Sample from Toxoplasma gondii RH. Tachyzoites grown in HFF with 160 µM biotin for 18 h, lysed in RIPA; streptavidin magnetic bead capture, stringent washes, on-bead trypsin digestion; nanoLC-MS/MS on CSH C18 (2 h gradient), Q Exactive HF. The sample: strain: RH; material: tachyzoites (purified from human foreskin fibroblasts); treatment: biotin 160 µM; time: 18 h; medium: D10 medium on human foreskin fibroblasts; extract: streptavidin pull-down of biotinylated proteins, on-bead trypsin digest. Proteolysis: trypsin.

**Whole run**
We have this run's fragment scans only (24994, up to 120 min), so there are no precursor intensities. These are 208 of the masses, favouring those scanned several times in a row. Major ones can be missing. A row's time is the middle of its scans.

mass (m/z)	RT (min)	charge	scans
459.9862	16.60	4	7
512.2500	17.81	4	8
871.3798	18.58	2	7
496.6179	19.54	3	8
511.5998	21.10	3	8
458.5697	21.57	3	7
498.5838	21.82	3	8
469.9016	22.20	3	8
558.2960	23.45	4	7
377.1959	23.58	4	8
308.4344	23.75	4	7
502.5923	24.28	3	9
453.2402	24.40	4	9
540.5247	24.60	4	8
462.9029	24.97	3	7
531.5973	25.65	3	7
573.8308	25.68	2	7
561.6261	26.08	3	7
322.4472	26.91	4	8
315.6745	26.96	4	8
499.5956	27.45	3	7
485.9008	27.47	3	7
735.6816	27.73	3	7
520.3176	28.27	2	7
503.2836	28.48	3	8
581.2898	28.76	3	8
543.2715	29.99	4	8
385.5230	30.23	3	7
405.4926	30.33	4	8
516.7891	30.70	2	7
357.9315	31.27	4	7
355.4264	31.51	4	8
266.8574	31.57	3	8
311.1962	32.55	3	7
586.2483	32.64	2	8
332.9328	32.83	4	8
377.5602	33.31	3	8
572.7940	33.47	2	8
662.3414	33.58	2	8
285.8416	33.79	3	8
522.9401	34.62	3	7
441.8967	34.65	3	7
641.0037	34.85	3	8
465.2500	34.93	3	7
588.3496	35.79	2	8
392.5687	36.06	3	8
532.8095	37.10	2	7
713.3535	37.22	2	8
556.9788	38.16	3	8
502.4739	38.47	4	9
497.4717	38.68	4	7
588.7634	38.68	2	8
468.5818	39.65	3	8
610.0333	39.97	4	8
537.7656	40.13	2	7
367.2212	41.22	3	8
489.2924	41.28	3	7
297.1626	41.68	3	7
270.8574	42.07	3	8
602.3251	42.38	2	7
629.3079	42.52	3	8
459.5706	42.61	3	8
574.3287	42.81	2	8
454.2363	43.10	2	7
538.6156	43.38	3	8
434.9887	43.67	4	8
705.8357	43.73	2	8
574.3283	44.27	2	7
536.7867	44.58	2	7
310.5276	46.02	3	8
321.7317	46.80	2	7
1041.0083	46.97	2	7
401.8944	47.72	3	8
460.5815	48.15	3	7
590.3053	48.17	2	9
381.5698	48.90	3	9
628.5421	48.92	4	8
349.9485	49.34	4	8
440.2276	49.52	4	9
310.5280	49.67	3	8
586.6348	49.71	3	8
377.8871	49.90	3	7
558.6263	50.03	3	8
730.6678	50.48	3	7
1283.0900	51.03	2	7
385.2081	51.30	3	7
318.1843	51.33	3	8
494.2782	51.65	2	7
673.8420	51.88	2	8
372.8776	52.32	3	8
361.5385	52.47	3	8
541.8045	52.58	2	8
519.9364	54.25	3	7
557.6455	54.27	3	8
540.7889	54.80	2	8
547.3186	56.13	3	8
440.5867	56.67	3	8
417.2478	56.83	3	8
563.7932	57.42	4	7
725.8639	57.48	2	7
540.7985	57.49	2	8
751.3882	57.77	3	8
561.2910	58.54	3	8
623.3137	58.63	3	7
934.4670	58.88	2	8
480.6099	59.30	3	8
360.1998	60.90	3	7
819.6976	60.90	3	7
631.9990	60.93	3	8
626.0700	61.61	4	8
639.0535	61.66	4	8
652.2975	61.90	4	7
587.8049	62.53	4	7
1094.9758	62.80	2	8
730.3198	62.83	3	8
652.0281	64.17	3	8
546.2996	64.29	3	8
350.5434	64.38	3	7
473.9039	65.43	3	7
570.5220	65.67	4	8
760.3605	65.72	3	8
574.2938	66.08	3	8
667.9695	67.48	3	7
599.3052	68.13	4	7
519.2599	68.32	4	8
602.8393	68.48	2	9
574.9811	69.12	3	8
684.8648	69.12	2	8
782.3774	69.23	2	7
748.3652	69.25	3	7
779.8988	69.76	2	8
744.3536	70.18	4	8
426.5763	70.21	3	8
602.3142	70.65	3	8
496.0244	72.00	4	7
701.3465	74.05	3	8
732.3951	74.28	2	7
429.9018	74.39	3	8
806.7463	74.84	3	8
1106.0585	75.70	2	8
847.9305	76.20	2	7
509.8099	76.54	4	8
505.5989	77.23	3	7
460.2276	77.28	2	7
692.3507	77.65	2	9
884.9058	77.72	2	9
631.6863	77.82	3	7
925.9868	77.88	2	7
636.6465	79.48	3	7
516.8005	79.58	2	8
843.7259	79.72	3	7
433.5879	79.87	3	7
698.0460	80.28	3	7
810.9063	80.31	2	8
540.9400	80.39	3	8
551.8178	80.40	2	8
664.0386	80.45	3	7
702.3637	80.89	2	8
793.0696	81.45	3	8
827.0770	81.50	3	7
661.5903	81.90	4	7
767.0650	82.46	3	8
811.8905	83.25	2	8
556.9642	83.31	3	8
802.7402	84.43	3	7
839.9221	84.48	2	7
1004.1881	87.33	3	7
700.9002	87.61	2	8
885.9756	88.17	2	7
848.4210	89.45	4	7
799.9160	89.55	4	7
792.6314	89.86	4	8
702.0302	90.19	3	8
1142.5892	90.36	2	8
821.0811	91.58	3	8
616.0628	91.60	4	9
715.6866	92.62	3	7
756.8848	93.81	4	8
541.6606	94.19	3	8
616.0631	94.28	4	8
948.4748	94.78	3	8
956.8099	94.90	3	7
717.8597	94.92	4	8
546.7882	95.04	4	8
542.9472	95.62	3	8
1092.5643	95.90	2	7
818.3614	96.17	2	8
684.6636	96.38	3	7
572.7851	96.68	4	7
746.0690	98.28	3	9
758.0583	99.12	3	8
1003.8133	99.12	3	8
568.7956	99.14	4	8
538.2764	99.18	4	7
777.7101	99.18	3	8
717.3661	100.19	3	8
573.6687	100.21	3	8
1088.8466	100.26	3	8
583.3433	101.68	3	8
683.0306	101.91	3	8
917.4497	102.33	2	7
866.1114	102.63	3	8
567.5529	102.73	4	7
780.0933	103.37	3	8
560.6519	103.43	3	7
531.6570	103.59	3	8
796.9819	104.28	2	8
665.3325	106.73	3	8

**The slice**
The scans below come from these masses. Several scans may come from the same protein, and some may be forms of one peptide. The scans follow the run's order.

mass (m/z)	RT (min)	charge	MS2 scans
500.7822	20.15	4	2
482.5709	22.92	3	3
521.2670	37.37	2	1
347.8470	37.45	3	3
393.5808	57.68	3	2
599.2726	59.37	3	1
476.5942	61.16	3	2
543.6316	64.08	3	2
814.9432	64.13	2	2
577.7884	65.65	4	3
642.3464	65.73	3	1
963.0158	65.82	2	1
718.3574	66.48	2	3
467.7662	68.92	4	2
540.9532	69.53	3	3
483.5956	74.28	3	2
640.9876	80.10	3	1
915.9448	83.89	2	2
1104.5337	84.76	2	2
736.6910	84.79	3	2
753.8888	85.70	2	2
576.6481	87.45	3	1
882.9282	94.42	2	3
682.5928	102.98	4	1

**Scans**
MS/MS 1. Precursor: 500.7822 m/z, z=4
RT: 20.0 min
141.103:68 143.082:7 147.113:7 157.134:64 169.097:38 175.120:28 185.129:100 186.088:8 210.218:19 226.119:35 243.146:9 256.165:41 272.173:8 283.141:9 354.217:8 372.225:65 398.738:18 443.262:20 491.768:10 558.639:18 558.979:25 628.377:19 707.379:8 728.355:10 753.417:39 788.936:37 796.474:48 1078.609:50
Match: LAAAPAGGANKPNAPAGKAPGAK (confident, 99%)
Interpreted peaks:
141.103:68[internal AP-CO] 143.082:7[internal AA] 147.113:7[y1] 157.134:64[a2] 169.097:38[internal AP] 175.120:28[?] 185.129:100[b2] 186.088:8[internal AN] 210.218:19[?] 226.119:35[internal PAG] 243.146:9[internal NK] 256.165:41[b3] 272.173:8[?] 283.141:9[internal PNA] 354.217:8[y4-H2O] 372.225:65[y4] 398.738:18[y9^2] 443.262:20[y5] 491.768:10[?] 558.639:18[y19^3] 558.979:25[y19^3 13C] 628.377:19[y7] 707.379:8[?] 728.355:10[?] 753.417:39[y17^2] 788.936:37[y18^2] 796.474:48[y9] 1078.609:50[y12]

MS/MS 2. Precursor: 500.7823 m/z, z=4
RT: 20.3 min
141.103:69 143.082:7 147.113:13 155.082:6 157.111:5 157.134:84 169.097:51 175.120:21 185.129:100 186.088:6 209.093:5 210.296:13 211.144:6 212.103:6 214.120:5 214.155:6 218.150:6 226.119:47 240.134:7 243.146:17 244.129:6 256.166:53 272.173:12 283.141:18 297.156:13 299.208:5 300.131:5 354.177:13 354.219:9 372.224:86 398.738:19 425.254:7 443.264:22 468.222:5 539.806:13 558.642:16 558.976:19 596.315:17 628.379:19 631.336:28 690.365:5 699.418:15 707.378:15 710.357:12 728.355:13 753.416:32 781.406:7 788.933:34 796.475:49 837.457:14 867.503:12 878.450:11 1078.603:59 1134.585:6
The same precursor as scan 1 and at about the same time. The peaks in common include scan 1's y5, y7, y9, y9^2, y12, y17^2, y18^2 and y19^3.
Match: LAAAPAGGANKPNAPAGKAPGAK (confident, 99%)
Interpreted peaks:
141.103:69[internal AP-CO] 143.082:7[internal AA] 147.113:13[y1] 155.082:6[internal PG] 157.111:5[?] 157.134:84[a2] 169.097:51[internal AP] 175.120:21[?] 185.129:100[b2] 186.088:6[internal AN] 209.093:5[?] 210.296:13[?] 211.144:6[?] 212.103:6[internal PN] 214.120:5[internal AAA] 214.155:6[?] 218.150:6[y2] 226.119:47[internal PAG] 240.134:7[internal AAP] 243.146:17[internal NK] 244.129:6[?] 256.166:53[b3] 272.173:12[?] 283.141:18[internal PNA] 297.156:13[internal APAG] 299.208:5[?] 300.131:5[internal GGAN] 354.177:13[internal NAPA] 354.219:9[?] 372.224:86[y4] 398.738:19[y9^2] 425.254:7[internal PAGKA] 443.264:22[y5] 468.222:5[internal PAGGAN] 539.806:13[y12^2] 558.642:16[y19^3] 558.976:19[y19^3 13C] 596.315:17[?] 628.379:19[y7] 631.336:28[?] 690.365:5[?] 699.418:15[y8] 707.378:15[?] 710.357:12[?] 728.355:13[?] 753.416:32[y17^2] 781.406:7[?] 788.933:34[y18^2] 796.475:49[y9] 837.457:14[y19^2] 867.503:12[y10] 878.450:11[?] 1078.603:59[y12] 1134.585:6[?]

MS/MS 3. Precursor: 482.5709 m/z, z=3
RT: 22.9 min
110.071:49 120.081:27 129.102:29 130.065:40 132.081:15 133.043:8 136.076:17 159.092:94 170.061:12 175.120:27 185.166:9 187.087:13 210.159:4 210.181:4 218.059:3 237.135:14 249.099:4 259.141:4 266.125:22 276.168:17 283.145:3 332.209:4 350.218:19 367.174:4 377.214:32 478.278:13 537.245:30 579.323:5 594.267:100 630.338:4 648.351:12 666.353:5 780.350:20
Match: LVHQTSWGC(+57.02)TTR (confident, 99%)
Interpreted peaks:
110.071:49[imm(H)] 120.081:27[?] 129.102:29[?] 130.065:40[?] 132.081:15[?] 133.043:8[imm(C(cam))] 136.076:17[?] 159.092:94[imm(W)] 170.061:12[?] 175.120:27[y1] 185.166:9[a2] 187.087:13[?] 210.159:4[?] 210.181:4[?] 218.059:3[internal GC(+57.02)] 237.135:14[internal VH] 249.099:4[?] 259.141:4[y2-NH3] 266.125:22[internal HQ] 276.168:17[y2] 283.145:3[?] 332.209:4[b3-H2O] 350.218:19[b3] 367.174:4[internal HQT] 377.214:32[y3] 478.278:13[b4] 537.245:30[y4] 579.323:5[b5] 594.267:100[y5] 630.338:4[?] 648.351:12[b6-H2O] 666.353:5[b6] 780.350:20[y6]

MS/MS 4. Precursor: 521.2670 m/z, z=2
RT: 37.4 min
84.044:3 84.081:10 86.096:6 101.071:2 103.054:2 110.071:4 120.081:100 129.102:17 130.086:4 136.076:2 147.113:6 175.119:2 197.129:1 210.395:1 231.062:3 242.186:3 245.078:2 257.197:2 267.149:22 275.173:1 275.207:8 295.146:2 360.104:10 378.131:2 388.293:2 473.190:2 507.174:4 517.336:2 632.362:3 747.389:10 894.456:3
Match: FFDDEIKK (confident, 99%)
Interpreted peaks:
84.044:3[imm(E-H2O)] 84.081:10[imm(K-NH3)] 86.096:6[imm(L/I)] 101.071:2[?] 103.054:2[?] 110.071:4[?] 120.081:100[imm(F)] 129.102:17[y1-H2O] 130.086:4[y1-NH3] 136.076:2[?] 147.113:6[y1] 175.119:2[?] 197.129:1[?] 210.395:1[?] 231.062:3[internal DD] 242.186:3[internal IK] 245.078:2[internal DE] 257.197:2[y2-H2O] 267.149:22[a2] 275.173:1[?] 275.207:8[y2] 295.146:2[b2] 360.104:10[internal DDE] 378.131:2[internal FDD] 388.293:2[y3] 473.190:2[internal DDEI] 507.174:4[internal FDDE] 517.336:2[y4] 632.362:3[y5] 747.389:10[y6] 894.456:3[y7]

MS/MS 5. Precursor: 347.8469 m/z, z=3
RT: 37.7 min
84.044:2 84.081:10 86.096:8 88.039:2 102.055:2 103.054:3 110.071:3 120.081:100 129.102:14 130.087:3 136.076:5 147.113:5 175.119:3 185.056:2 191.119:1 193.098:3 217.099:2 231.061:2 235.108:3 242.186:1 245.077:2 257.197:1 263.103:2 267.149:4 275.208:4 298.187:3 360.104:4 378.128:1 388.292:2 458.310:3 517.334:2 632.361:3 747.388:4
Same neutral mass as scan 4, in a different charge state and at about the same time. Recurring here: that scan's y1, y2, y3, y4, y5 and y6.
Match: FFDDEIKK (confident, 99%)
Interpreted peaks:
84.044:2[imm(E-H2O)] 84.081:10[imm(K-NH3)] 86.096:8[imm(L/I)] 88.039:2[imm(D)] 102.055:2[imm(E)] 103.054:3[?] 110.071:3[?] 120.081:100[imm(F)] 129.102:14[y1-H2O] 130.087:3[y1-NH3] 136.076:5[?] 147.113:5[y1] 175.119:3[?] 185.056:2[?] 191.119:1[?] 193.098:3[?] 217.099:2[?] 231.061:2[internal DD] 235.108:3[internal FD-CO] 242.186:1[internal IK] 245.077:2[internal DE] 257.197:1[y2-H2O] 263.103:2[internal FD] 267.149:4[a2] 275.208:4[y2] 298.187:3[?] 360.104:4[internal DDE] 378.128:1[internal FDD] 388.292:2[y3] 458.310:3[?] 517.334:2[y4] 632.361:3[y5] 747.388:4[y6]

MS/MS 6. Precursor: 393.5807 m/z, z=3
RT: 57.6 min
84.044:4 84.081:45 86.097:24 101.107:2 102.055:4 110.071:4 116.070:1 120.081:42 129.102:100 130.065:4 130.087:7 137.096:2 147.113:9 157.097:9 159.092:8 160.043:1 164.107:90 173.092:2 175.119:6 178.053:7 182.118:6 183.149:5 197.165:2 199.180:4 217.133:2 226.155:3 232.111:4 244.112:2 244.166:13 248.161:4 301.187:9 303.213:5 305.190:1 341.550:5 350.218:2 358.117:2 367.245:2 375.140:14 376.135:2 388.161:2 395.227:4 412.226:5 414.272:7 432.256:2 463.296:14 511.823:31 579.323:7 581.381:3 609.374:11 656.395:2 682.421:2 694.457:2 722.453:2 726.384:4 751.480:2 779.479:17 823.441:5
Match: GVPLRLELGPK (confident, 99%)
Interpreted peaks:
84.044:4[imm(E-H2O)] 84.081:45[imm(K-NH3)] 86.097:24[imm(L/I)] 101.107:2[imm(K)] 102.055:4[imm(E)] 110.071:4[?] 116.070:1[?] 120.081:42[?] 129.102:100[a2] 130.065:4[?] 130.087:7[y1-NH3] 137.096:2[?] 147.113:9[y1] 157.097:9[b2] 159.092:8[?] 160.043:1[?] 164.107:90[?] 173.092:2[?] 175.119:6[?] 178.053:7[?] 182.118:6[?] 183.149:5[?] 197.165:2[?] 199.180:4[?] 217.133:2[?] 226.155:3[a3] 232.111:4[?] 244.112:2[?] 244.166:13[y2] 248.161:4[?] 301.187:9[y3] 303.213:5[?] 305.190:1[?] 341.550:5[y9^3] 350.218:2[?] 358.117:2[?] 367.245:2[internal PLR] 375.140:14[?] 376.135:2[?] 388.161:2[?] 395.227:4[?] 412.226:5[?] 414.272:7[y4] 432.256:2[?] 463.296:14[y8^2] 511.823:31[y9^2] 579.323:7[?] 581.381:3[?] 609.374:11[internal PLRLE] 656.395:2[y6] 682.421:2[?] 694.457:2[?] 722.453:2[internal PLRLEL] 726.384:4[?] 751.480:2[?] 779.479:17[?] 823.441:5[?]

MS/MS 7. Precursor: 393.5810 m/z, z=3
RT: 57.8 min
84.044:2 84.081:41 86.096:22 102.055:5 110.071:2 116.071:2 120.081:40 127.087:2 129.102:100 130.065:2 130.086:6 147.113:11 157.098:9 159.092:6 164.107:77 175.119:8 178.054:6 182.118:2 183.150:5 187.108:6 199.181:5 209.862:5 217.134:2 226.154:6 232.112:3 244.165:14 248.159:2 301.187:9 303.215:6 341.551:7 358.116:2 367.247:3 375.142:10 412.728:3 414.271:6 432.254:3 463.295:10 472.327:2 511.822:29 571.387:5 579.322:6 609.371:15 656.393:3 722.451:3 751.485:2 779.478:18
Same precursor as scan 6 and at about the same time. Recurring here: that scan's y1, y2, y3, y4, y6, y8^2, y9^2 and y9^3.
Match: GVPLRLELGPK (confident, 99%)
Interpreted peaks:
84.044:2[imm(E-H2O)] 84.081:41[imm(K-NH3)] 86.096:22[imm(L/I)] 102.055:5[imm(E)] 110.071:2[?] 116.071:2[?] 120.081:40[?] 127.087:2[?] 129.102:100[a2] 130.065:2[?] 130.086:6[y1-NH3] 147.113:11[y1] 157.098:9[b2] 159.092:6[?] 164.107:77[?] 175.119:8[?] 178.054:6[?] 182.118:2[?] 183.150:5[?] 187.108:6[?] 199.181:5[?] 209.862:5[?] 217.134:2[?] 226.154:6[a3] 232.112:3[?] 244.165:14[y2] 248.159:2[?] 301.187:9[y3] 303.215:6[?] 341.551:7[y9^3] 358.116:2[?] 367.247:3[internal PLR] 375.142:10[?] 412.728:3[?] 414.271:6[y4] 432.254:3[?] 463.295:10[y8^2] 472.327:2[?] 511.822:29[y9^2] 571.387:5[?] 579.322:6[?] 609.371:15[internal PLRLE] 656.393:3[y6] 722.451:3[internal PLRLEL] 751.485:2[?] 779.478:18[?]

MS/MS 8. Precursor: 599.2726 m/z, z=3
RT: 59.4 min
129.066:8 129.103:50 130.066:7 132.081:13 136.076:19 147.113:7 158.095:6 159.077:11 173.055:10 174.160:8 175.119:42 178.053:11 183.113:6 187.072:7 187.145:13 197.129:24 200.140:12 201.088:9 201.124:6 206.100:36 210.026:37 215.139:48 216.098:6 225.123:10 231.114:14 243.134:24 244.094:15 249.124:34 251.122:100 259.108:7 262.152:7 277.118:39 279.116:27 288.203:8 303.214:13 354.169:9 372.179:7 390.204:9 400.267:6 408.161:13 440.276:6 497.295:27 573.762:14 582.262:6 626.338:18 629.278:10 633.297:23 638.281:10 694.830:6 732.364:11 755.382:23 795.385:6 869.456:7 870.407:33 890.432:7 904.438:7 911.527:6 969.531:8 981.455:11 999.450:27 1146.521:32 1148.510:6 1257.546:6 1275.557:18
Match: MFEIEFEDEEGHKR (confident, 99%)
Interpreted peaks:
129.066:8[?] 129.103:50[?] 130.066:7[?] 132.081:13[?] 136.076:19[?] 147.113:7[?] 158.095:6[y1-NH3] 159.077:11[internal EG-CO] 173.055:10[?] 174.160:8[?] 175.119:42[y1] 178.053:11[?] 183.113:6[?] 187.072:7[internal EG] 187.145:13[?] 197.129:24[?] 200.140:12[?] 201.088:9[?] 201.124:6[?] 206.100:36[?] 210.026:37[?] 215.139:48[internal EI-CO] 216.098:6[?] 225.123:10[internal EI-H2O] 231.114:14[?] 243.134:24[internal EI] 244.094:15[?] 249.124:34[internal FE-CO] 251.122:100[a2] 259.108:7[internal FE-H2O] 262.152:7[?] 277.118:39[internal FE] 279.116:27[b2] 288.203:8[?] 303.214:13[y2] 354.169:9[internal EIE-H2O] 372.179:7[internal EIE] 390.204:9[internal FEI] 400.267:6[?] 408.161:13[b3] 440.276:6[y3] 497.295:27[y4] 573.762:14[y9^2] 582.262:6[?] 626.338:18[y5] 629.278:10[y10-H2O^2] 633.297:23[?] 638.281:10[y10^2] 694.830:6[y11^2] 732.364:11[?] 755.382:23[y6] 795.385:6[?] 869.456:7[?] 870.407:33[y7] 890.432:7[?] 904.438:7[?] 911.527:6[?] 969.531:8[?] 981.455:11[?] 999.450:27[y8] 1146.521:32[y9] 1148.510:6[?] 1257.546:6[y10-H2O] 1275.557:18[y10]

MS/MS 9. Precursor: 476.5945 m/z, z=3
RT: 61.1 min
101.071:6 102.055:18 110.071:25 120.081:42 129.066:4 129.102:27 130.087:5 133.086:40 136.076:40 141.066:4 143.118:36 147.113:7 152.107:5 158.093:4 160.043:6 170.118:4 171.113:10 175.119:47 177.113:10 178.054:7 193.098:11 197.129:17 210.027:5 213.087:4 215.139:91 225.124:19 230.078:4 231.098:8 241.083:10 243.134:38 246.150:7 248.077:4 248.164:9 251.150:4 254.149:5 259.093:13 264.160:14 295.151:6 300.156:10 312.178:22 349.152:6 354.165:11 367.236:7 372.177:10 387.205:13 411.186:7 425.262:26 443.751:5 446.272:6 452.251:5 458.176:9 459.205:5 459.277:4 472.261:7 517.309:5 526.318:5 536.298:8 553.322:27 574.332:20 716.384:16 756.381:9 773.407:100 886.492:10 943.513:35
Match: LEELGIGYQLHR (confident, 99%)
Interpreted peaks:
101.071:6[imm(Q)] 102.055:18[imm(E)] 110.071:25[imm(H)] 120.081:42[?] 129.066:4[?] 129.102:27[?] 130.087:5[?] 133.086:40[?] 136.076:40[imm(Y)] 141.066:4[?] 143.118:36[internal LG-CO] 147.113:7[?] 152.107:5[?] 158.093:4[y1-NH3] 160.043:6[?] 170.118:4[?] 171.113:10[internal LG] 175.119:47[y1] 177.113:10[?] 178.054:7[?] 193.098:11[?] 197.129:17[?] 210.027:5[?] 213.087:4[?] 215.139:91[a2] 225.124:19[b2-H2O] 230.078:4[?] 231.098:8[internal EE-CO] 241.083:10[internal EE-H2O] 243.134:38[b2] 246.150:7[?] 248.077:4[?] 248.164:9[?] 251.150:4[internal LH] 254.149:5[?] 259.093:13[internal EE] 264.160:14[?] 295.151:6[y2-NH3] 300.156:10[internal ELG] 312.178:22[y2] 349.152:6[internal GYQ] 354.165:11[b3-H2O] 367.236:7[?] 372.177:10[b3] 387.205:13[y6^2] 411.186:7[?] 425.262:26[y3] 443.751:5[y7^2] 446.272:6[?] 452.251:5[?] 458.176:9[?] 459.205:5[?] 459.277:4[?] 472.261:7[y8^2] 517.309:5[?] 526.318:5[?] 536.298:8[y4-NH3] 553.322:27[y4] 574.332:20[?] 716.384:16[y5] 756.381:9[y6-NH3] 773.407:100[y6] 886.492:10[y7] 943.513:35[y8]

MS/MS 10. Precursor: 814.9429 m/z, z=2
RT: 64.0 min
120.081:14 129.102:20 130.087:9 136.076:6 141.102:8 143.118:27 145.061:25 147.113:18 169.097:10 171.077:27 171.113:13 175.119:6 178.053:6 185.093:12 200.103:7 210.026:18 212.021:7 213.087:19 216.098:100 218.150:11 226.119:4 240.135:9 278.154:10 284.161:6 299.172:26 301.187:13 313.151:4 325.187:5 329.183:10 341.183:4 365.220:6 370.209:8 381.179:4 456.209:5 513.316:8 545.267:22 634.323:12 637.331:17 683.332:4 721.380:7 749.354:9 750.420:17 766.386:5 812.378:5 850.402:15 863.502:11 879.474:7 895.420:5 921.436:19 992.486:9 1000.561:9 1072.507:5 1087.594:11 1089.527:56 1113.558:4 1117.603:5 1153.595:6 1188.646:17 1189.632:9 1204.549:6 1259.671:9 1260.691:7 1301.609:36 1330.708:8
Match: GIQAATSHLLGTNFAK (confident, 99%)
Interpreted peaks:
120.081:14[imm(F)] 129.102:20[y1-H2O] 130.087:9[y1-NH3] 136.076:6[?] 141.102:8[?] 143.118:27[a2] 145.061:25[?] 147.113:18[y1] 169.097:10[?] 171.077:27[?] 171.113:13[b2] 175.119:6[?] 178.053:6[?] 185.093:12[?] 200.103:7[?] 210.026:18[?] 212.021:7[?] 213.087:19[?] 216.098:100[?] 218.150:11[y2] 226.119:4[?] 240.135:9[?] 278.154:10[?] 284.161:6[?] 299.172:26[b3] 301.187:13[?] 313.151:4[?] 325.187:5[?] 329.183:10[?] 341.183:4[?] 365.220:6[y3] 370.209:8[b4] 381.179:4[?] 456.209:5[?] 513.316:8[?] 545.267:22[?] 634.323:12[?] 637.331:17[y6] 683.332:4[?] 721.380:7[y14-NH3^2] 749.354:9[b8-NH3] 750.420:17[y7] 766.386:5[b8] 812.378:5[?] 850.402:15[?] 863.502:11[y8] 879.474:7[b9] 895.420:5[?] 921.436:19[?] 992.486:9[?] 1000.561:9[y9] 1072.507:5[?] 1087.594:11[y10] 1089.527:56[?] 1113.558:4[?] 1117.603:5[?] 1153.595:6[?] 1188.646:17[y11] 1189.632:9[?] 1204.549:6[?] 1259.671:9[y12] 1260.691:7[?] 1301.609:36[?] 1330.708:8[y13]
Apparently also in the isolation window: SGALPDPAATDNLEMK/2 at m/z 815.40, with b2 145.061, b3 216.098, y2 278.154, b4 329.183, y5 634.323, y7 850.402, y8 921.436, y10 1089.527, y11 1204.549, y12 1301.609

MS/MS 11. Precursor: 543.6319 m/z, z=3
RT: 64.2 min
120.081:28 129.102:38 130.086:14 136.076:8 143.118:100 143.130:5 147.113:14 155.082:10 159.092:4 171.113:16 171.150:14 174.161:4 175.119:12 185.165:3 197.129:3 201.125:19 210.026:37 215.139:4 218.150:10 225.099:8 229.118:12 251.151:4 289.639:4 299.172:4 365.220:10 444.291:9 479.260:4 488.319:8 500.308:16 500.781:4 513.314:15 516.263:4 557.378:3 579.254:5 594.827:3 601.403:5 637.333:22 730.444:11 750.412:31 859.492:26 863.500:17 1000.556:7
The same neutral mass as scan 10, at another charge and at about the same time. Shared peaks include scan 10's b3, y1, y2, y3, y6, y7, y8 and y9.
Match: GIQAATSHLLGTNFAK (confident, 99%)
Interpreted peaks:
120.081:28[imm(F)] 129.102:38[y1-H2O] 130.086:14[y1-NH3] 136.076:8[?] 143.118:100[a2] 143.130:5[?] 147.113:14[y1] 155.082:10[?] 159.092:4[?] 171.113:16[b2] 171.150:14[?] 174.161:4[?] 175.119:12[?] 185.165:3[?] 197.129:3[?] 201.125:19[y2-NH3] 210.026:37[?] 215.139:4[?] 218.150:10[y2] 225.099:8[internal SH] 229.118:12[?] 251.151:4[internal HL] 289.639:4[?] 299.172:4[b3] 365.220:10[y3] 444.291:9[?] 479.260:4[y4] 488.319:8[?] 500.308:16[?] 500.781:4[y9^2] 513.314:15[?] 516.263:4[?] 557.378:3[?] 579.254:5[?] 594.827:3[y11^2] 601.403:5[?] 637.333:22[y6] 730.444:11[?] 750.412:31[y7] 859.492:26[?] 863.500:17[y8] 1000.556:7[y9]

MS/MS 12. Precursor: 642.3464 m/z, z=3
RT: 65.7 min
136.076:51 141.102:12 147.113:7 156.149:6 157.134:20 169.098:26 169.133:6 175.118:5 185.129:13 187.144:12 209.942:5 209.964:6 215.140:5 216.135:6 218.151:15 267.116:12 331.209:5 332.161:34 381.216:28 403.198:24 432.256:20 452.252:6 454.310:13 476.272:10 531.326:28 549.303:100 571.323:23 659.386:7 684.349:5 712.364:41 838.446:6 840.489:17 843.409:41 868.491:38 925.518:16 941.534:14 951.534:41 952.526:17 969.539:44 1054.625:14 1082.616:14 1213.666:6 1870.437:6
Match: IAIRPTSETIMYPAYAK (confident, 99%)
Interpreted peaks:
136.076:51[imm(Y)] 141.102:12[internal PA-CO] 147.113:7[y1] 156.149:6[?] 157.134:20[a2] 169.098:26[internal PA] 169.133:6[?] 175.118:5[?] 185.129:13[b2] 187.144:12[internal TI-CO] 209.942:5[?] 209.964:6[?] 215.140:5[internal TI] 216.135:6[?] 218.151:15[y2] 267.116:12[?] 331.209:5[?] 332.161:34[internal YPA] 381.216:28[y3] 403.198:24[internal PAYA] 432.256:20[?] 452.252:6[y4] 454.310:13[b4] 476.272:10[b9-H2O^2] 531.326:28[?] 549.303:100[y5] 571.323:23[?] 659.386:7[?] 684.349:5[?] 712.364:41[y6] 838.446:6[?] 840.489:17[?] 843.409:41[y7] 868.491:38[b8] 925.518:16[?] 941.534:14[?] 951.534:41[b9-H2O] 952.526:17[?] 969.539:44[b9] 1054.625:14[a10] 1082.616:14[b10] 1213.666:6[b11] 1870.437:6[?]

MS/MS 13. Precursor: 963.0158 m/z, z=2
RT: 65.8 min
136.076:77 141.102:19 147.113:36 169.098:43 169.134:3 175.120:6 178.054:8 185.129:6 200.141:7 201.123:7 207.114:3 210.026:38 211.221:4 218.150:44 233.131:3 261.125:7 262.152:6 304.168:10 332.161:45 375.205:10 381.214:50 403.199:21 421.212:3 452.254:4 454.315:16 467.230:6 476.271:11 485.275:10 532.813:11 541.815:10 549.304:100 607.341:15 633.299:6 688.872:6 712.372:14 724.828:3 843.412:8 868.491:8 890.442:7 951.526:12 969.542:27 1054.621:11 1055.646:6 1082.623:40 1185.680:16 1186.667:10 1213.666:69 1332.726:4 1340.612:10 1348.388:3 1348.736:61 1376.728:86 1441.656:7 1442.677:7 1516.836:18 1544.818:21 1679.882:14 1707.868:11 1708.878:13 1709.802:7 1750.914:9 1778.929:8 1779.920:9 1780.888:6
The same neutral mass as scan 12, in a different charge state and at about the same time. Shared peaks include that scan's b11, y1, y2, y3, y4, y5, y6 and y7.
Match: IAIRPTSETIMYPAYAK (confident, 99%)
Interpreted peaks:
136.076:77[imm(Y)] 141.102:19[internal PA-CO] 147.113:36[y1] 169.098:43[internal PA] 169.134:3[?] 175.120:6[?] 178.054:8[?] 185.129:6[b2] 200.141:7[y2-H2O] 201.123:7[y2-NH3] 207.114:3[?] 210.026:38[?] 211.221:4[?] 218.150:44[y2] 233.131:3[internal YP-CO] 261.125:7[internal YP] 262.152:6[?] 304.168:10[?] 332.161:45[internal YPA] 375.205:10[?] 381.214:50[y3] 403.199:21[internal PAYA] 421.212:3[?] 452.254:4[y4] 454.315:16[b4] 467.230:6[?] 476.271:11[b9-H2O^2] 485.275:10[b9^2] 532.813:11[b10-H2O^2] 541.815:10[b10^2] 549.304:100[y5] 607.341:15[b11^2] 633.299:6[?] 688.872:6[b12^2] 712.372:14[y6] 724.828:3[?] 843.412:8[y7] 868.491:8[b8] 890.442:7[?] 951.526:12[b9-H2O] 969.542:27[b9] 1054.621:11[a10] 1055.646:6[?] 1082.623:40[b10] 1185.680:16[?] 1186.667:10[?] 1213.666:69[b11] 1332.726:4[?] 1340.612:10[?] 1348.388:3[?] 1348.736:61[a12] 1376.728:86[b12] 1441.656:7[?] 1442.677:7[?] 1516.836:18[?] 1544.818:21[b14] 1679.882:14[a15] 1707.868:11[b15] 1708.878:13[b15 13C] 1709.802:7[?] 1750.914:9[a16] 1778.929:8[b16] 1779.920:9[b16 13C] 1780.888:6[?]

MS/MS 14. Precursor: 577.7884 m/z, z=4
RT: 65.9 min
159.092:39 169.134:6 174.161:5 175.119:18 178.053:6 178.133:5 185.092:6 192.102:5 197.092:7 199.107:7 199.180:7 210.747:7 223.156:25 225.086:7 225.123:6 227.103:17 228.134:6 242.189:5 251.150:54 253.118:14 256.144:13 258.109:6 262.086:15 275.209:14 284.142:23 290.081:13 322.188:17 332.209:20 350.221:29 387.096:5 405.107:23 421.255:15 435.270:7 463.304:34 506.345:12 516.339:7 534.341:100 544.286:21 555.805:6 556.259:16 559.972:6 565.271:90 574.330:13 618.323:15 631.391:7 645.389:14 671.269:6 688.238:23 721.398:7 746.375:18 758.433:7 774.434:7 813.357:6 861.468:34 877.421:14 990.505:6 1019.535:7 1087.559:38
Match: HLVLAPWC(+57.02)EDPESEEQIKK (confident, 99%)
Interpreted peaks:
159.092:39[imm(W)] 169.134:6[?] 174.161:5[?] 175.119:18[?] 178.053:6[?] 178.133:5[?] 185.092:6[?] 192.102:5[?] 197.092:7[?] 199.107:7[internal PE-CO] 199.180:7[?] 210.747:7[?] 223.156:25[a2] 225.086:7[?] 225.123:6[?] 227.103:17[internal PE] 228.134:6[?] 242.189:5[?] 251.150:54[b2] 253.118:14[?] 256.144:13[internal PW-CO] 258.109:6[internal EQ] 262.086:15[internal C(+57.02)E-CO] 275.209:14[y2] 284.142:23[internal PW] 290.081:13[internal C(+57.02)E] 322.188:17[?] 332.209:20[b3-H2O] 350.221:29[b3] 387.096:5[internal C(+57.02)ED-H2O] 405.107:23[internal C(+57.02)ED] 421.255:15[?] 435.270:7[?] 463.304:34[b4] 506.345:12[a5] 516.339:7[?] 534.341:100[b5] 544.286:21[y9^2] 555.805:6[?] 556.259:16[?] 559.972:6[?] 565.271:90[?] 574.330:13[?] 618.323:15[?] 631.391:7[b6] 645.389:14[y5] 671.269:6[?] 688.238:23[internal PWC(+57.02)ED] 721.398:7[?] 746.375:18[?] 758.433:7[?] 774.434:7[y6] 813.357:6[?] 861.468:34[y7] 877.421:14[?] 990.505:6[y8] 1019.535:7[?] 1087.559:38[y9]

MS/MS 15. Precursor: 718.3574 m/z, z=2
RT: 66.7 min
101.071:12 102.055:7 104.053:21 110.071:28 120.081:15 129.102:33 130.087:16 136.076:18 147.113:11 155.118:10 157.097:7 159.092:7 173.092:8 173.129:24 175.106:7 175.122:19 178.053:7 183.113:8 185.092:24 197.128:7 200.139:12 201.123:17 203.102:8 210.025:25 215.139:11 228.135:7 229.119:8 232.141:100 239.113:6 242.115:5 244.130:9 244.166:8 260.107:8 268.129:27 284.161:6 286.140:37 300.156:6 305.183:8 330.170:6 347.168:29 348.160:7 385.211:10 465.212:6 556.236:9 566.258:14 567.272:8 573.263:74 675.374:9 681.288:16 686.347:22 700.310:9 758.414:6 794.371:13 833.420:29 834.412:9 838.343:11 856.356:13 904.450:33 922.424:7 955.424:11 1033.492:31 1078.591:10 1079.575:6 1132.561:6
Match: TTTVEAFIPEN(+0.98)GR (confident, 99%)
Interpreted peaks:
101.071:12[?] 102.055:7[imm(E)] 104.053:21[?] 110.071:28[?] 120.081:15[imm(F)] 129.102:33[?] 130.087:16[?] 136.076:18[?] 147.113:11[?] 155.118:10[?] 157.097:7[?] 159.092:7[?] 173.092:8[?] 173.129:24[internal TV-CO] 175.106:7[a2] 175.122:19[y1] 178.053:7[?] 183.113:8[internal TV-H2O] 185.092:24[b2-H2O] 197.128:7[?] 200.139:12[?] 201.123:17[internal TV] 203.102:8[b2] 210.025:25[?] 215.139:11[?] 228.135:7[?] 229.119:8[internal VE] 232.141:100[y2] 239.113:6[?] 242.115:5[?] 244.130:9[?] 244.166:8[?] 260.107:8[?] 268.129:27[?] 284.161:6[?] 286.140:37[b3-H2O] 300.156:6[internal VEA] 305.183:8[?] 330.170:6[?] 347.168:29[y3] 348.160:7[?] 385.211:10[b4-H2O] 465.212:6[?] 556.236:9[y5-NH3] 566.258:14[?] 567.272:8[?] 573.263:74[y5] 675.374:9[?] 681.288:16[?] 686.347:22[y6] 700.310:9[?] 758.414:6[?] 794.371:13[?] 833.420:29[y7] 834.412:9[?] 838.343:11[?] 856.356:13[?] 904.450:33[y8] 922.424:7[?] 955.424:11[?] 1033.492:31[y9] 1078.591:10[?] 1079.575:6[?] 1132.561:6[y10]

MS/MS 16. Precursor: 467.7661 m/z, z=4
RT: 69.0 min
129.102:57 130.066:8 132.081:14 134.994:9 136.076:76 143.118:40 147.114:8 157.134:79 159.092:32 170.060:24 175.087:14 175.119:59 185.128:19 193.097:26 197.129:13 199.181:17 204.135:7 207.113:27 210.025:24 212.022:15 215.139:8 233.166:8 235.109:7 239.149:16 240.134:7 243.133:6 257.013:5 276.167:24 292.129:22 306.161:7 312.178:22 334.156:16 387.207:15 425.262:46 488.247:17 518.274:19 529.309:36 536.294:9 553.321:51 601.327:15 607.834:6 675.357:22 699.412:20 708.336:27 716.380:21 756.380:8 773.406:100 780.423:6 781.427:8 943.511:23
Against scan 9, the neutral mass is about 440.27 Da heavier. The peaks in common include that scan's y1, y2, y3, y4, y5, y6, y6^2 and y8.
Match: ALQKLEELGIGYQLHR (confident, 99%)
Interpreted peaks:
129.102:57[?] 130.066:8[?] 132.081:14[?] 134.994:9[?] 136.076:76[imm(Y)] 143.118:40[?] 147.114:8[?] 157.134:79[a2] 159.092:32[?] 170.060:24[?] 175.087:14[?] 175.119:59[y1] 185.128:19[b2] 193.097:26[?] 197.129:13[?] 199.181:17[?] 204.135:7[?] 207.113:27[?] 210.025:24[?] 212.022:15[?] 215.139:8[internal LE-CO] 233.166:8[?] 235.109:7[?] 239.149:16[?] 240.134:7[?] 243.133:6[internal LE] 257.013:5[?] 276.167:24[?] 292.129:22[internal YQ] 306.161:7[?] 312.178:22[y2] 334.156:16[?] 387.207:15[y6^2] 425.262:46[y3] 488.247:17[?] 518.274:19[?] 529.309:36[?] 536.294:9[y4-NH3] 553.321:51[y4] 601.327:15[?] 607.834:6[?] 675.357:22[?] 699.412:20[?] 708.336:27[?] 716.380:21[y5] 756.380:8[y6-NH3] 773.406:100[y6] 780.423:6[?] 781.427:8[?] 943.511:23[y8]

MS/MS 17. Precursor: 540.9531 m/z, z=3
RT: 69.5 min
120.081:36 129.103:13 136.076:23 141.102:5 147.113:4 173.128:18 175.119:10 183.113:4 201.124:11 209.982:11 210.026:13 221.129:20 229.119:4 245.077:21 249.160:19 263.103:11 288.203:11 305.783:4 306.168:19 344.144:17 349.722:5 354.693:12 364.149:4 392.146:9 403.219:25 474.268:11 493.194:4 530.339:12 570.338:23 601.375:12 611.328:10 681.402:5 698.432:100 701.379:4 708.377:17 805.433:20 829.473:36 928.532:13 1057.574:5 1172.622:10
Match: ISTFDEVMPALNRK (confident, 99%)
Interpreted peaks:
120.081:36[imm(F)] 129.103:13[y1-H2O] 136.076:23[?] 141.102:5[?] 147.113:4[y1] 173.128:18[a2] 175.119:10[?] 183.113:4[b2-H2O] 201.124:11[b2] 209.982:11[?] 210.026:13[?] 221.129:20[?] 229.119:4[internal EV] 245.077:21[internal DE] 249.160:19[?] 263.103:11[internal FD] 288.203:11[?] 305.783:4[?] 306.168:19[?] 344.144:17[internal DEV] 349.722:5[y6^2] 354.693:12[?] 364.149:4[internal TFD] 392.146:9[internal FDE] 403.219:25[?] 474.268:11[?] 493.194:4[internal TFDE] 530.339:12[y4] 570.338:23[?] 601.375:12[y5] 611.328:10[?] 681.402:5[y6-NH3] 698.432:100[y6] 701.379:4[?] 708.377:17[?] 805.433:20[?] 829.473:36[y7] 928.532:13[y8] 1057.574:5[y9] 1172.622:10[y10]

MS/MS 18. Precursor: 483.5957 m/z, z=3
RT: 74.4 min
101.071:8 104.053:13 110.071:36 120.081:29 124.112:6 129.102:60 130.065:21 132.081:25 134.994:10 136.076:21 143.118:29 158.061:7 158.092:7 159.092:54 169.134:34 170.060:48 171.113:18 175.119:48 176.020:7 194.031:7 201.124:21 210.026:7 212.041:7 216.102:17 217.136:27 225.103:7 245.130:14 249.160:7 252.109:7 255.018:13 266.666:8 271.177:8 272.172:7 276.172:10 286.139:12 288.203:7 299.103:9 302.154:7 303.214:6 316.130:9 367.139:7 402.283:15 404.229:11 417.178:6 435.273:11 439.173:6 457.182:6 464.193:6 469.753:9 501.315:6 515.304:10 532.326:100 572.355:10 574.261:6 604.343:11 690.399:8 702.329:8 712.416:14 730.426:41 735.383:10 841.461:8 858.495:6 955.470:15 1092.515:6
Match: WEFKQPTPFLR (confident, 99%)
Interpreted peaks:
101.071:8[imm(Q)] 104.053:13[?] 110.071:36[?] 120.081:29[imm(F)] 124.112:6[?] 129.102:60[?] 130.065:21[?] 132.081:25[?] 134.994:10[?] 136.076:21[?] 143.118:29[?] 158.061:7[?] 158.092:7[y1-NH3] 159.092:54[imm(W)] 169.134:34[?] 170.060:48[?] 171.113:18[?] 175.119:48[y1] 176.020:7[?] 194.031:7[?] 201.124:21[?] 210.026:7[?] 212.041:7[?] 216.102:17[?] 217.136:27[?] 225.103:7[?] 245.130:14[?] 249.160:7[?] 252.109:7[?] 255.018:13[?] 266.666:8[y4^2] 271.177:8[y2-NH3] 272.172:7[?] 276.172:10[?] 286.139:12[?] 288.203:7[y2] 299.103:9[?] 302.154:7[?] 303.214:6[?] 316.130:9[b2] 367.139:7[?] 402.283:15[?] 404.229:11[internal FKQ] 417.178:6[?] 435.273:11[y3] 439.173:6[?] 457.182:6[?] 464.193:6[?] 469.753:9[?] 501.315:6[?] 515.304:10[y4-NH3] 532.326:100[y4] 572.355:10[?] 574.261:6[b4-NH3] 604.343:11[?] 690.399:8[?] 702.329:8[b5-NH3] 712.416:14[y6-H2O] 730.426:41[y6] 735.383:10[?] 841.461:8[y7-NH3] 858.495:6[?] 955.470:15[?] 1092.515:6[?]

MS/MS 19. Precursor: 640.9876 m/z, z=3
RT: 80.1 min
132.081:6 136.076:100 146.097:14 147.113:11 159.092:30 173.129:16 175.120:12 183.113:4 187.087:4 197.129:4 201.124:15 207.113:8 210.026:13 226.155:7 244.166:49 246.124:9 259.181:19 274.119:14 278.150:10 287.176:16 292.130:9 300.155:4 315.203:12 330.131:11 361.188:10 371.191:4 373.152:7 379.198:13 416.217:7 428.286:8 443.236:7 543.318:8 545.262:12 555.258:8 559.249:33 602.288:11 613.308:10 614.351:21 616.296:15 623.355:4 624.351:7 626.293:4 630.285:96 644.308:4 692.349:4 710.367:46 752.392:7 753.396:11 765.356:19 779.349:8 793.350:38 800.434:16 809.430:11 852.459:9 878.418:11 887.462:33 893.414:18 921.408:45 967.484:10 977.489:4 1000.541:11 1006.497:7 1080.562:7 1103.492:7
Match: RDTGEAYQISWADLAPK (confident, 99%)
Interpreted peaks:
132.081:6[?] 136.076:100[imm(Y)] 146.097:14[?] 147.113:11[y1] 159.092:30[imm(W)] 173.129:16[internal IS-CO] 175.120:12[?] 183.113:4[internal IS-H2O] 187.087:4[?] 197.129:4[?] 201.124:15[internal IS] 207.113:8[?] 210.026:13[?] 226.155:7[y2-H2O] 244.166:49[y2] 246.124:9[internal SW-CO] 259.181:19[?] 274.119:14[internal SW] 278.150:10[?] 287.176:16[?] 292.130:9[internal YQ] 300.155:4[internal ADL] 315.203:12[y3] 330.131:11[?] 361.188:10[?] 371.191:4[internal ADLA] 373.152:7[internal WAD] 379.198:13[?] 416.217:7[?] 428.286:8[y4] 443.236:7[?] 543.318:8[y5] 545.262:12[?] 555.258:8[?] 559.249:33[b5] 602.288:11[a6] 613.308:10[?] 614.351:21[y6] 616.296:15[?] 623.355:4[?] 624.351:7[?] 626.293:4[?] 630.285:96[b6] 644.308:4[?] 692.349:4[?] 710.367:46[?] 752.392:7[?] 753.396:11[?] 765.356:19[a7] 779.349:8[?] 793.350:38[b7] 800.434:16[y7] 809.430:11[?] 852.459:9[?] 878.418:11[?] 887.462:33[y8] 893.414:18[a8] 921.408:45[b8] 967.484:10[?] 977.489:4[?] 1000.541:11[y9] 1006.497:7[?] 1080.562:7[?] 1103.492:7[?]

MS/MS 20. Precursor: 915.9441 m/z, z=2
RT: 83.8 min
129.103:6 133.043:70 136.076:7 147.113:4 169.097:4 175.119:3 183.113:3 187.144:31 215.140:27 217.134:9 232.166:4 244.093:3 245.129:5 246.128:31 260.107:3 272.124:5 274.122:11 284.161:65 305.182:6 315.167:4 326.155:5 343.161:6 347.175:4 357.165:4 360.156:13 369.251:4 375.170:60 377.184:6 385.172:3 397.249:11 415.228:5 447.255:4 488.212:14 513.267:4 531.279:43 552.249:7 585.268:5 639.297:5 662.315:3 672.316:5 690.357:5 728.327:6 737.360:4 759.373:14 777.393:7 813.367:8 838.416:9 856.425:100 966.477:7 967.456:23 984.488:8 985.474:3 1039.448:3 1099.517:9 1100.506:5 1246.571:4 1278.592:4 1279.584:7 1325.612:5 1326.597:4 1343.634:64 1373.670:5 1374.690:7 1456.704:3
Match: TLC(+57.02)IPFDQPPMPEGTK (confident, 99%)
Interpreted peaks:
129.103:6[y1-H2O] 133.043:70[imm(C(cam))] 136.076:7[?] 147.113:4[y1] 169.097:4[?] 175.119:3[?] 183.113:3[?] 187.144:31[a2] 215.140:27[b2] 217.134:9[internal PF-CO] 232.166:4[?] 244.093:3[internal DQ] 245.129:5[internal PF] 246.128:31[internal LC(+57.02)-CO] 260.107:3[?] 272.124:5[?] 274.122:11[internal LC(+57.02)] 284.161:65[?] 305.182:6[y3] 315.167:4[?] 326.155:5[internal PPM] 343.161:6[?] 347.175:4[a3] 357.165:4[?] 360.156:13[internal PFD] 369.251:4[?] 375.170:60[b3] 377.184:6[?] 385.172:3[internal PEGT] 397.249:11[?] 415.228:5[?] 447.255:4[?] 488.212:14[internal PFDQ] 513.267:4[y5-H2O] 531.279:43[y5] 552.249:7[internal PPMPE] 585.268:5[internal PFDQP] 639.297:5[?] 662.315:3[y6] 672.316:5[y12^2] 690.357:5[?] 728.327:6[?] 737.360:4[?] 759.373:14[y7] 777.393:7[?] 813.367:8[?] 838.416:9[y8-H2O] 856.425:100[y8] 966.477:7[y9-H2O] 967.456:23[y9-NH3] 984.488:8[y9] 985.474:3[?] 1039.448:3[?] 1099.517:9[y10] 1100.506:5[?] 1246.571:4[y11] 1278.592:4[?] 1279.584:7[?] 1325.612:5[y12-H2O] 1326.597:4[y12-NH3] 1343.634:64[y12] 1373.670:5[?] 1374.690:7[?] 1456.704:3[y13]

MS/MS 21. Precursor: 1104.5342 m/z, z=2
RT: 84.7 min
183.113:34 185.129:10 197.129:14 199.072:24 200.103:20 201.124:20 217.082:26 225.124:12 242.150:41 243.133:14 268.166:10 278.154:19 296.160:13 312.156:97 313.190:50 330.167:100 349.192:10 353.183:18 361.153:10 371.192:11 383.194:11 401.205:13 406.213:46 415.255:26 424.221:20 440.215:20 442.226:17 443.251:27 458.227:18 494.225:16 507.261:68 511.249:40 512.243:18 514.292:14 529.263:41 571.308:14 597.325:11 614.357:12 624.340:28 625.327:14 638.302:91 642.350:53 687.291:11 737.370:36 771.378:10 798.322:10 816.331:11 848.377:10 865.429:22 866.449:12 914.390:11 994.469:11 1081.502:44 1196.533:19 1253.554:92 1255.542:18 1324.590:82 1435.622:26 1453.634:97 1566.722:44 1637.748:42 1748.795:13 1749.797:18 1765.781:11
Match: LSEIQAIEAGDSEQVMTGAMK (confident, 99%)
Interpreted peaks:
183.113:34[b2-H2O] 185.129:10[internal AI] 197.129:14[?] 199.072:24[internal SE-H2O] 200.103:20[internal QA] 201.124:20[b2] 217.082:26[internal SE] 225.124:12[internal EI-H2O] 242.150:41[internal IQ] 243.133:14[internal EI] 268.166:10[?] 278.154:19[y2] 296.160:13[?] 312.156:97[b3-H2O] 313.190:50[internal IQA] 330.167:100[b3] 349.192:10[y3] 353.183:18[internal EIQ-H2O] 361.153:10[internal MTGA] 371.192:11[internal EIQ] 383.194:11[?] 401.205:13[?] 406.213:46[y4] 415.255:26[a4] 424.221:20[?] 440.215:20[?] 442.226:17[?] 443.251:27[b4] 458.227:18[internal SEIQ] 494.225:16[?] 507.261:68[y5] 511.249:40[?] 512.243:18[?] 514.292:14[?] 529.263:41[?] 571.308:14[b5] 597.325:11[?] 614.357:12[?] 624.340:28[b6-H2O] 625.327:14[b6-NH3] 638.302:91[y6] 642.350:53[b6] 687.291:11[?] 737.370:36[y7] 771.378:10[?] 798.322:10[?] 816.331:11[?] 848.377:10[?] 865.429:22[y8] 866.449:12[?] 914.390:11[?] 994.469:11[y9] 1081.502:44[y10] 1196.533:19[y11] 1253.554:92[y12] 1255.542:18[?] 1324.590:82[y13] 1435.622:26[y14-H2O] 1453.634:97[y14] 1566.722:44[y15] 1637.748:42[y16] 1748.795:13[y17-NH3] 1749.797:18[y17-NH3 13C] 1765.781:11[?]

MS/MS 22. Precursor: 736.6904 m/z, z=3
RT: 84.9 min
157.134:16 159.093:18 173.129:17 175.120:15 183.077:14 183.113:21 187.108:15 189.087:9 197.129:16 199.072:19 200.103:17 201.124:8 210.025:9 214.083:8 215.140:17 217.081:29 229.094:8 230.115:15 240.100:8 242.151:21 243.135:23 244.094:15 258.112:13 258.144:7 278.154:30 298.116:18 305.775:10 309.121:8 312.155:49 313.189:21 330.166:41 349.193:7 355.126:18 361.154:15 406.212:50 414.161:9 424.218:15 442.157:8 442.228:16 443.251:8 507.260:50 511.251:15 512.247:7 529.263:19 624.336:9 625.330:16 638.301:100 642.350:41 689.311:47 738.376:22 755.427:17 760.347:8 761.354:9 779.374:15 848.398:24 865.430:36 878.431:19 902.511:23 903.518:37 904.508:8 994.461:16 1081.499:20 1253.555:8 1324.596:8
Same neutral mass as scan 21, in a different charge state and at about the same time. Shared peaks include scan 21's y4, y5, y6, y8, y9, y10, y12 and y13.
Match: LSEIQAIEAGDSEQVMTGAMK (confident, 99%)
Interpreted peaks:
157.134:16[?] 159.093:18[?] 173.129:17[a2] 175.120:15[?] 183.077:14[?] 183.113:21[b2-H2O] 187.108:15[?] 189.087:9[internal SE-CO] 197.129:16[?] 199.072:19[internal SE-H2O] 200.103:17[internal QA] 201.124:8[b2] 210.025:9[?] 214.083:8[?] 215.140:17[internal EI-CO] 217.081:29[internal SE] 229.094:8[?] 230.115:15[internal TGA] 240.100:8[?] 242.151:21[internal IQ] 243.135:23[internal EI] 244.094:15[internal AGD] 258.112:13[?] 258.144:7[?] 278.154:30[y2] 298.116:18[?] 305.775:10[?] 309.121:8[?] 312.155:49[b3-H2O] 313.189:21[internal IQA] 330.166:41[b3] 349.193:7[y3] 355.126:18[?] 361.154:15[internal MTGA] 406.212:50[y4] 414.161:9[?] 424.218:15[y8-H2O^2] 442.157:8[?] 442.228:16[internal EIQA] 443.251:8[b4] 507.260:50[y5] 511.251:15[?] 512.247:7[?] 529.263:19[?] 624.336:9[b6-H2O] 625.330:16[?] 638.301:100[y6] 642.350:41[b6] 689.311:47[?] 738.376:22[?] 755.427:17[b7] 760.347:8[?] 761.354:9[?] 779.374:15[?] 848.398:24[y8-NH3] 865.430:36[y8] 878.431:19[?] 902.511:23[?] 903.518:37[?] 904.508:8[?] 994.461:16[y9] 1081.499:20[y10] 1253.555:8[y12] 1324.596:8[y13]

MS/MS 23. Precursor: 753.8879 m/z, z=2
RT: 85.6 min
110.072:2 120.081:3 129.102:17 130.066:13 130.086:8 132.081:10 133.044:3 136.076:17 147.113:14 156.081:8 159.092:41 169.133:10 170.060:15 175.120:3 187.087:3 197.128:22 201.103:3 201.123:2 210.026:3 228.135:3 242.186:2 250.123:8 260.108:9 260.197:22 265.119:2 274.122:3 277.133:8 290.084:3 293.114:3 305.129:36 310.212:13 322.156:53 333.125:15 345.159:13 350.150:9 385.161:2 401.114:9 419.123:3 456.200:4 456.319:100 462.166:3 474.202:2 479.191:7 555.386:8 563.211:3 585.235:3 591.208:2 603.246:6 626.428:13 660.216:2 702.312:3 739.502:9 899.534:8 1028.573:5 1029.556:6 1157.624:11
Match: WYEEC(+57.02)LAVPVIK (confident, 99%)
Interpreted peaks:
110.072:2[?] 120.081:3[?] 129.102:17[y1-H2O] 130.066:13[?] 130.086:8[y1-NH3] 132.081:10[?] 133.044:3[imm(C(cam))] 136.076:17[imm(Y)] 147.113:14[y1] 156.081:8[?] 159.092:41[imm(W)] 169.133:10[internal VP-CO] 170.060:15[?] 175.120:3[?] 187.087:3[?] 197.128:22[internal VP] 201.103:3[?] 201.123:2[?] 210.026:3[?] 228.135:3[?] 242.186:2[y2-H2O] 250.123:8[?] 260.108:9[?] 260.197:22[y2] 265.119:2[internal YE-CO] 274.122:3[internal C(+57.02)L] 277.133:8[?] 290.084:3[?] 293.114:3[internal YE] 305.129:36[?] 310.212:13[internal PVI] 322.156:53[a2] 333.125:15[?] 345.159:13[internal C(+57.02)LA] 350.150:9[b2] 385.161:2[?] 401.114:9[internal EEC(+57.02)-H2O] 419.123:3[internal EEC(+57.02)] 456.200:4[?] 456.319:100[y4] 462.166:3[?] 474.202:2[internal EC(+57.02)LA] 479.191:7[b3] 555.386:8[y5] 563.211:3[?] 585.235:3[?] 591.208:2[?] 603.246:6[?] 626.428:13[y6] 660.216:2[?] 702.312:3[?] 739.502:9[y7] 899.534:8[y8] 1028.573:5[y9] 1029.556:6[?] 1157.624:11[y10]

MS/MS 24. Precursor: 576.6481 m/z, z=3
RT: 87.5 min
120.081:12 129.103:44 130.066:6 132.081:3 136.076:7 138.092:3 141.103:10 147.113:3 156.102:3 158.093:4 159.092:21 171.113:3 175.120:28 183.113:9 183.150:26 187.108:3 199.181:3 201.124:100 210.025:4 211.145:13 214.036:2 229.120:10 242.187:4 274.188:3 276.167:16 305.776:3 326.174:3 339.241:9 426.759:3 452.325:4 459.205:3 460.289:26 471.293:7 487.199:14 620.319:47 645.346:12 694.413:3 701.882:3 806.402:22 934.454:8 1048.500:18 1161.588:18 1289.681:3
Match: DLPLKLNQWC(+57.02)SVVR (confident, 99%)
Interpreted peaks:
120.081:12[?] 129.103:44[?] 130.066:6[?] 132.081:3[?] 136.076:7[?] 138.092:3[?] 141.103:10[?] 147.113:3[?] 156.102:3[?] 158.093:4[y1-NH3] 159.092:21[imm(W)] 171.113:3[?] 175.120:28[y1] 183.113:9[?] 183.150:26[internal LP-CO] 187.108:3[internal SV] 199.181:3[?] 201.124:100[a2] 210.025:4[?] 211.145:13[internal LP] 214.036:2[?] 229.120:10[b2] 242.187:4[internal LK] 274.188:3[y2] 276.167:16[?] 305.776:3[?] 326.174:3[b3] 339.241:9[internal PLK] 426.759:3[?] 452.325:4[internal LPLK] 459.205:3[?] 460.289:26[y4] 471.293:7[?] 487.199:14[?] 620.319:47[y5] 645.346:12[y10^2] 694.413:3[?] 701.882:3[y11^2] 806.402:22[y6] 934.454:8[y7] 1048.500:18[y8] 1161.588:18[y9] 1289.681:3[y10]

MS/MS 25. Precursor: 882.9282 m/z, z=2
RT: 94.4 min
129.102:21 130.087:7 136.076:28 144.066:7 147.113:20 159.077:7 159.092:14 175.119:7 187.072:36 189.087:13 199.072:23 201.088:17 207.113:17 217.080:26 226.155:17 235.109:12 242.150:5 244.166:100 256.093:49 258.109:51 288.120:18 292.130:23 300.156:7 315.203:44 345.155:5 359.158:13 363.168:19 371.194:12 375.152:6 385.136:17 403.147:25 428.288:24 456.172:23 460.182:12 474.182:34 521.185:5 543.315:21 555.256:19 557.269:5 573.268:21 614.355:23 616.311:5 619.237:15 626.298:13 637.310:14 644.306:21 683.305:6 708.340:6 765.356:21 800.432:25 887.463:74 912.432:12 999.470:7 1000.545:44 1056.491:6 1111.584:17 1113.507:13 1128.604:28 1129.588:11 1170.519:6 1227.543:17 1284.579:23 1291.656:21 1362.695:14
Relative to scan 19, this peptide measures about 156.10 Da lighter. Recurring here: scan 19's y2, y3, y4, y5, y6, y7, y8 and y9. Shifted by that mass: scan 19's b5 to 403.147 (b4 here), b6 to 474.182 (b5 here).
Match: DTGEAYQISWADLAPK (confident, 99%)
Interpreted peaks:
129.102:21[y1-H2O] 130.087:7[y1-NH3] 136.076:28[imm(Y)] 144.066:7[?] 147.113:20[y1] 159.077:7[internal TG] 159.092:14[imm(W)] 175.119:7[?] 187.072:36[internal GE] 189.087:13[a2] 199.072:23[b2-H2O] 201.088:17[internal EA] 207.113:17[?] 217.080:26[b2] 226.155:17[y2-H2O] 235.109:12[?] 242.150:5[internal QI] 244.166:100[y2] 256.093:49[b3-H2O] 258.109:51[internal GEA] 288.120:18[internal TGE] 292.130:23[internal YQ] 300.156:7[internal ADL] 315.203:44[y3] 345.155:5[internal SWA] 359.158:13[internal TGEA] 363.168:19[internal AYQ] 371.194:12[internal ADLA] 375.152:6[a4] 385.136:17[b4-H2O] 403.147:25[b4] 428.288:24[y4] 456.172:23[b5-H2O] 460.182:12[internal SWAD] 474.182:34[b5] 521.185:5[?] 543.315:21[y5] 555.256:19[?] 557.269:5[?] 573.268:21[?] 614.355:23[y6] 616.311:5[?] 619.237:15[b6-H2O] 626.298:13[?] 637.310:14[?] 644.306:21[?] 683.305:6[?] 708.340:6[?] 765.356:21[?] 800.432:25[y7] 887.463:74[y8] 912.432:12[?] 999.470:7[?] 1000.545:44[y9] 1056.491:6[?] 1111.584:17[y10-NH3] 1113.507:13[?] 1128.604:28[y10] 1129.588:11[?] 1170.519:6[?] 1227.543:17[?] 1284.579:23[?] 1291.656:21[y11] 1362.695:14[y12]
Apparently also in the isolation window: FSSC(+57.02)GGGGGSFGAGGGFGSR/2 at m/z 883.37, with y1 175.119, b2 235.109, y7 637.310, y8 708.340, y10 912.432, y11 999.470, y12 1056.491, y13 1113.507, y16 1284.579

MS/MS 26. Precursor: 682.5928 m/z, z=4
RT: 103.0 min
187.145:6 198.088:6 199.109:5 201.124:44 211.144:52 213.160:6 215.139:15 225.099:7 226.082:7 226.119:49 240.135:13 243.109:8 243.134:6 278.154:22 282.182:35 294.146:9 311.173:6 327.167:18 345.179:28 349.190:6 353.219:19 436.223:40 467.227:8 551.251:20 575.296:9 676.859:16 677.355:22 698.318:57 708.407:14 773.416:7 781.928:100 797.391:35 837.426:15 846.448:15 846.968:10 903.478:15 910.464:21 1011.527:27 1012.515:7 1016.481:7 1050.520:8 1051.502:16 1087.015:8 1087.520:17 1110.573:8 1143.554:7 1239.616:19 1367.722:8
Match: GSVTPLAAMC(+57.02)DEKKEVTLVFDSAMK (confident, 99%)
Interpreted peaks:
187.145:6[internal TL-CO] 198.088:6[?] 199.109:5[internal TP] 201.124:44[internal VT] 211.144:52[internal PL] 213.160:6[internal LV] 215.139:15[internal TL] 225.099:7[?] 226.082:7[?] 226.119:49[b3-H2O] 240.135:13[?] 243.109:8[?] 243.134:6[?] 278.154:22[y2] 282.182:35[internal PLA] 294.146:9[?] 311.173:6[?] 327.167:18[b4-H2O] 345.179:28[b4] 349.190:6[y3] 353.219:19[internal PLAA] 436.223:40[y4] 467.227:8[?] 551.251:20[y5] 575.296:9[?] 676.859:16[?] 677.355:22[b19^3] 698.318:57[y6] 708.407:14[?] 773.416:7[?] 781.928:100[?] 797.391:35[y7] 837.426:15[?] 846.448:15[?] 846.968:10[?] 903.478:15[?] 910.464:21[y8] 1011.527:27[y9] 1012.515:7[?] 1016.481:7[?] 1050.520:8[?] 1051.502:16[y18^2] 1087.015:8[y19^2] 1087.520:17[y19^2 13C] 1110.573:8[y10] 1143.554:7[y20^2] 1239.616:19[y11] 1367.722:8[y12]

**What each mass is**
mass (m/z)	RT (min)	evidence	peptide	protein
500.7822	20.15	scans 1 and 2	LAAAPAGGANKPNAPAGKAPGAK	proline--tRNA ligase (A0A125YZ49)
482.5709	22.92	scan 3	LVHQTSWGC(+57.02)TTR	proline--tRNA ligase (A0A125YZ49)
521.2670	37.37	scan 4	FFDDEIKK	proline--tRNA ligase (A0A125YZ49)
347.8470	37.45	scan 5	FFDDEIKK	proline--tRNA ligase (A0A125YZ49)
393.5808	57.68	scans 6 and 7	GVPLRLELGPK	proline--tRNA ligase (A0A125YZ49)
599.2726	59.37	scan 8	MFEIEFEDEEGHKR	proline--tRNA ligase (A0A125YZ49)
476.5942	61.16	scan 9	LEELGIGYQLHR	proline--tRNA ligase (A0A125YZ49)
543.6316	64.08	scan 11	GIQAATSHLLGTNFAK	proline--tRNA ligase (A0A125YZ49)
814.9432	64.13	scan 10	GIQAATSHLLGTNFAK	proline--tRNA ligase (A0A125YZ49)
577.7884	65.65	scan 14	HLVLAPWC(+57.02)EDPESEEQIKK	proline--tRNA ligase (A0A125YZ49)
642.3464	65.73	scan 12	IAIRPTSETIMYPAYAK	proline--tRNA ligase (A0A125YZ49)
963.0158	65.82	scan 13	IAIRPTSETIMYPAYAK	proline--tRNA ligase (A0A125YZ49)
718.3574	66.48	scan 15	TTTVEAFIPEN(+0.98)GR	proline--tRNA ligase (A0A125YZ49)
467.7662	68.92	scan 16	ALQKLEELGIGYQLHR	proline--tRNA ligase (A0A125YZ49)
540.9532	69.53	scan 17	ISTFDEVMPALNRK	proline--tRNA ligase (A0A125YZ49)
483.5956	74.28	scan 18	WEFKQPTPFLR	proline--tRNA ligase (A0A125YZ49)
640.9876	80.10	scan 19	RDTGEAYQISWADLAPK	proline--tRNA ligase (A0A125YZ49)
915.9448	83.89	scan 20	TLC(+57.02)IPFDQPPMPEGTK	proline--tRNA ligase (A0A125YZ49)
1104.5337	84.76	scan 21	LSEIQAIEAGDSEQVMTGAMK	proline--tRNA ligase (A0A125YZ49)
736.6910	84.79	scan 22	LSEIQAIEAGDSEQVMTGAMK	proline--tRNA ligase (A0A125YZ49)
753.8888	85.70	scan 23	WYEEC(+57.02)LAVPVIK	proline--tRNA ligase (A0A125YZ49)
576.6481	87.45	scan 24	DLPLKLNQWC(+57.02)SVVR	proline--tRNA ligase (A0A125YZ49)
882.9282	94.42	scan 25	DTGEAYQISWADLAPK	proline--tRNA ligase (A0A125YZ49)
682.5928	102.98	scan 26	GSVTPLAAMC(+57.02)DEKKEVTLVFDSAMK	proline--tRNA ligase (A0A125YZ49)

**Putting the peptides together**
- Scans 1, 2, 3, 4, 5, 6, 7, 8, 9, 10, 11, 12, 13, 14, 15, 16, 17, 18, 19, 20, 21, 22, 23, 24, 25 and 26: 20 peptides of proline--tRNA ligase (TGVEG_219850, A0A125YZ49). These scans cover residues 140-155, 230-254, 301-323, 381-388, 434-450, 457-481, 514-525, 540-594, 674-684, 696-712, 739-771 and 776-812 of its 830 residues.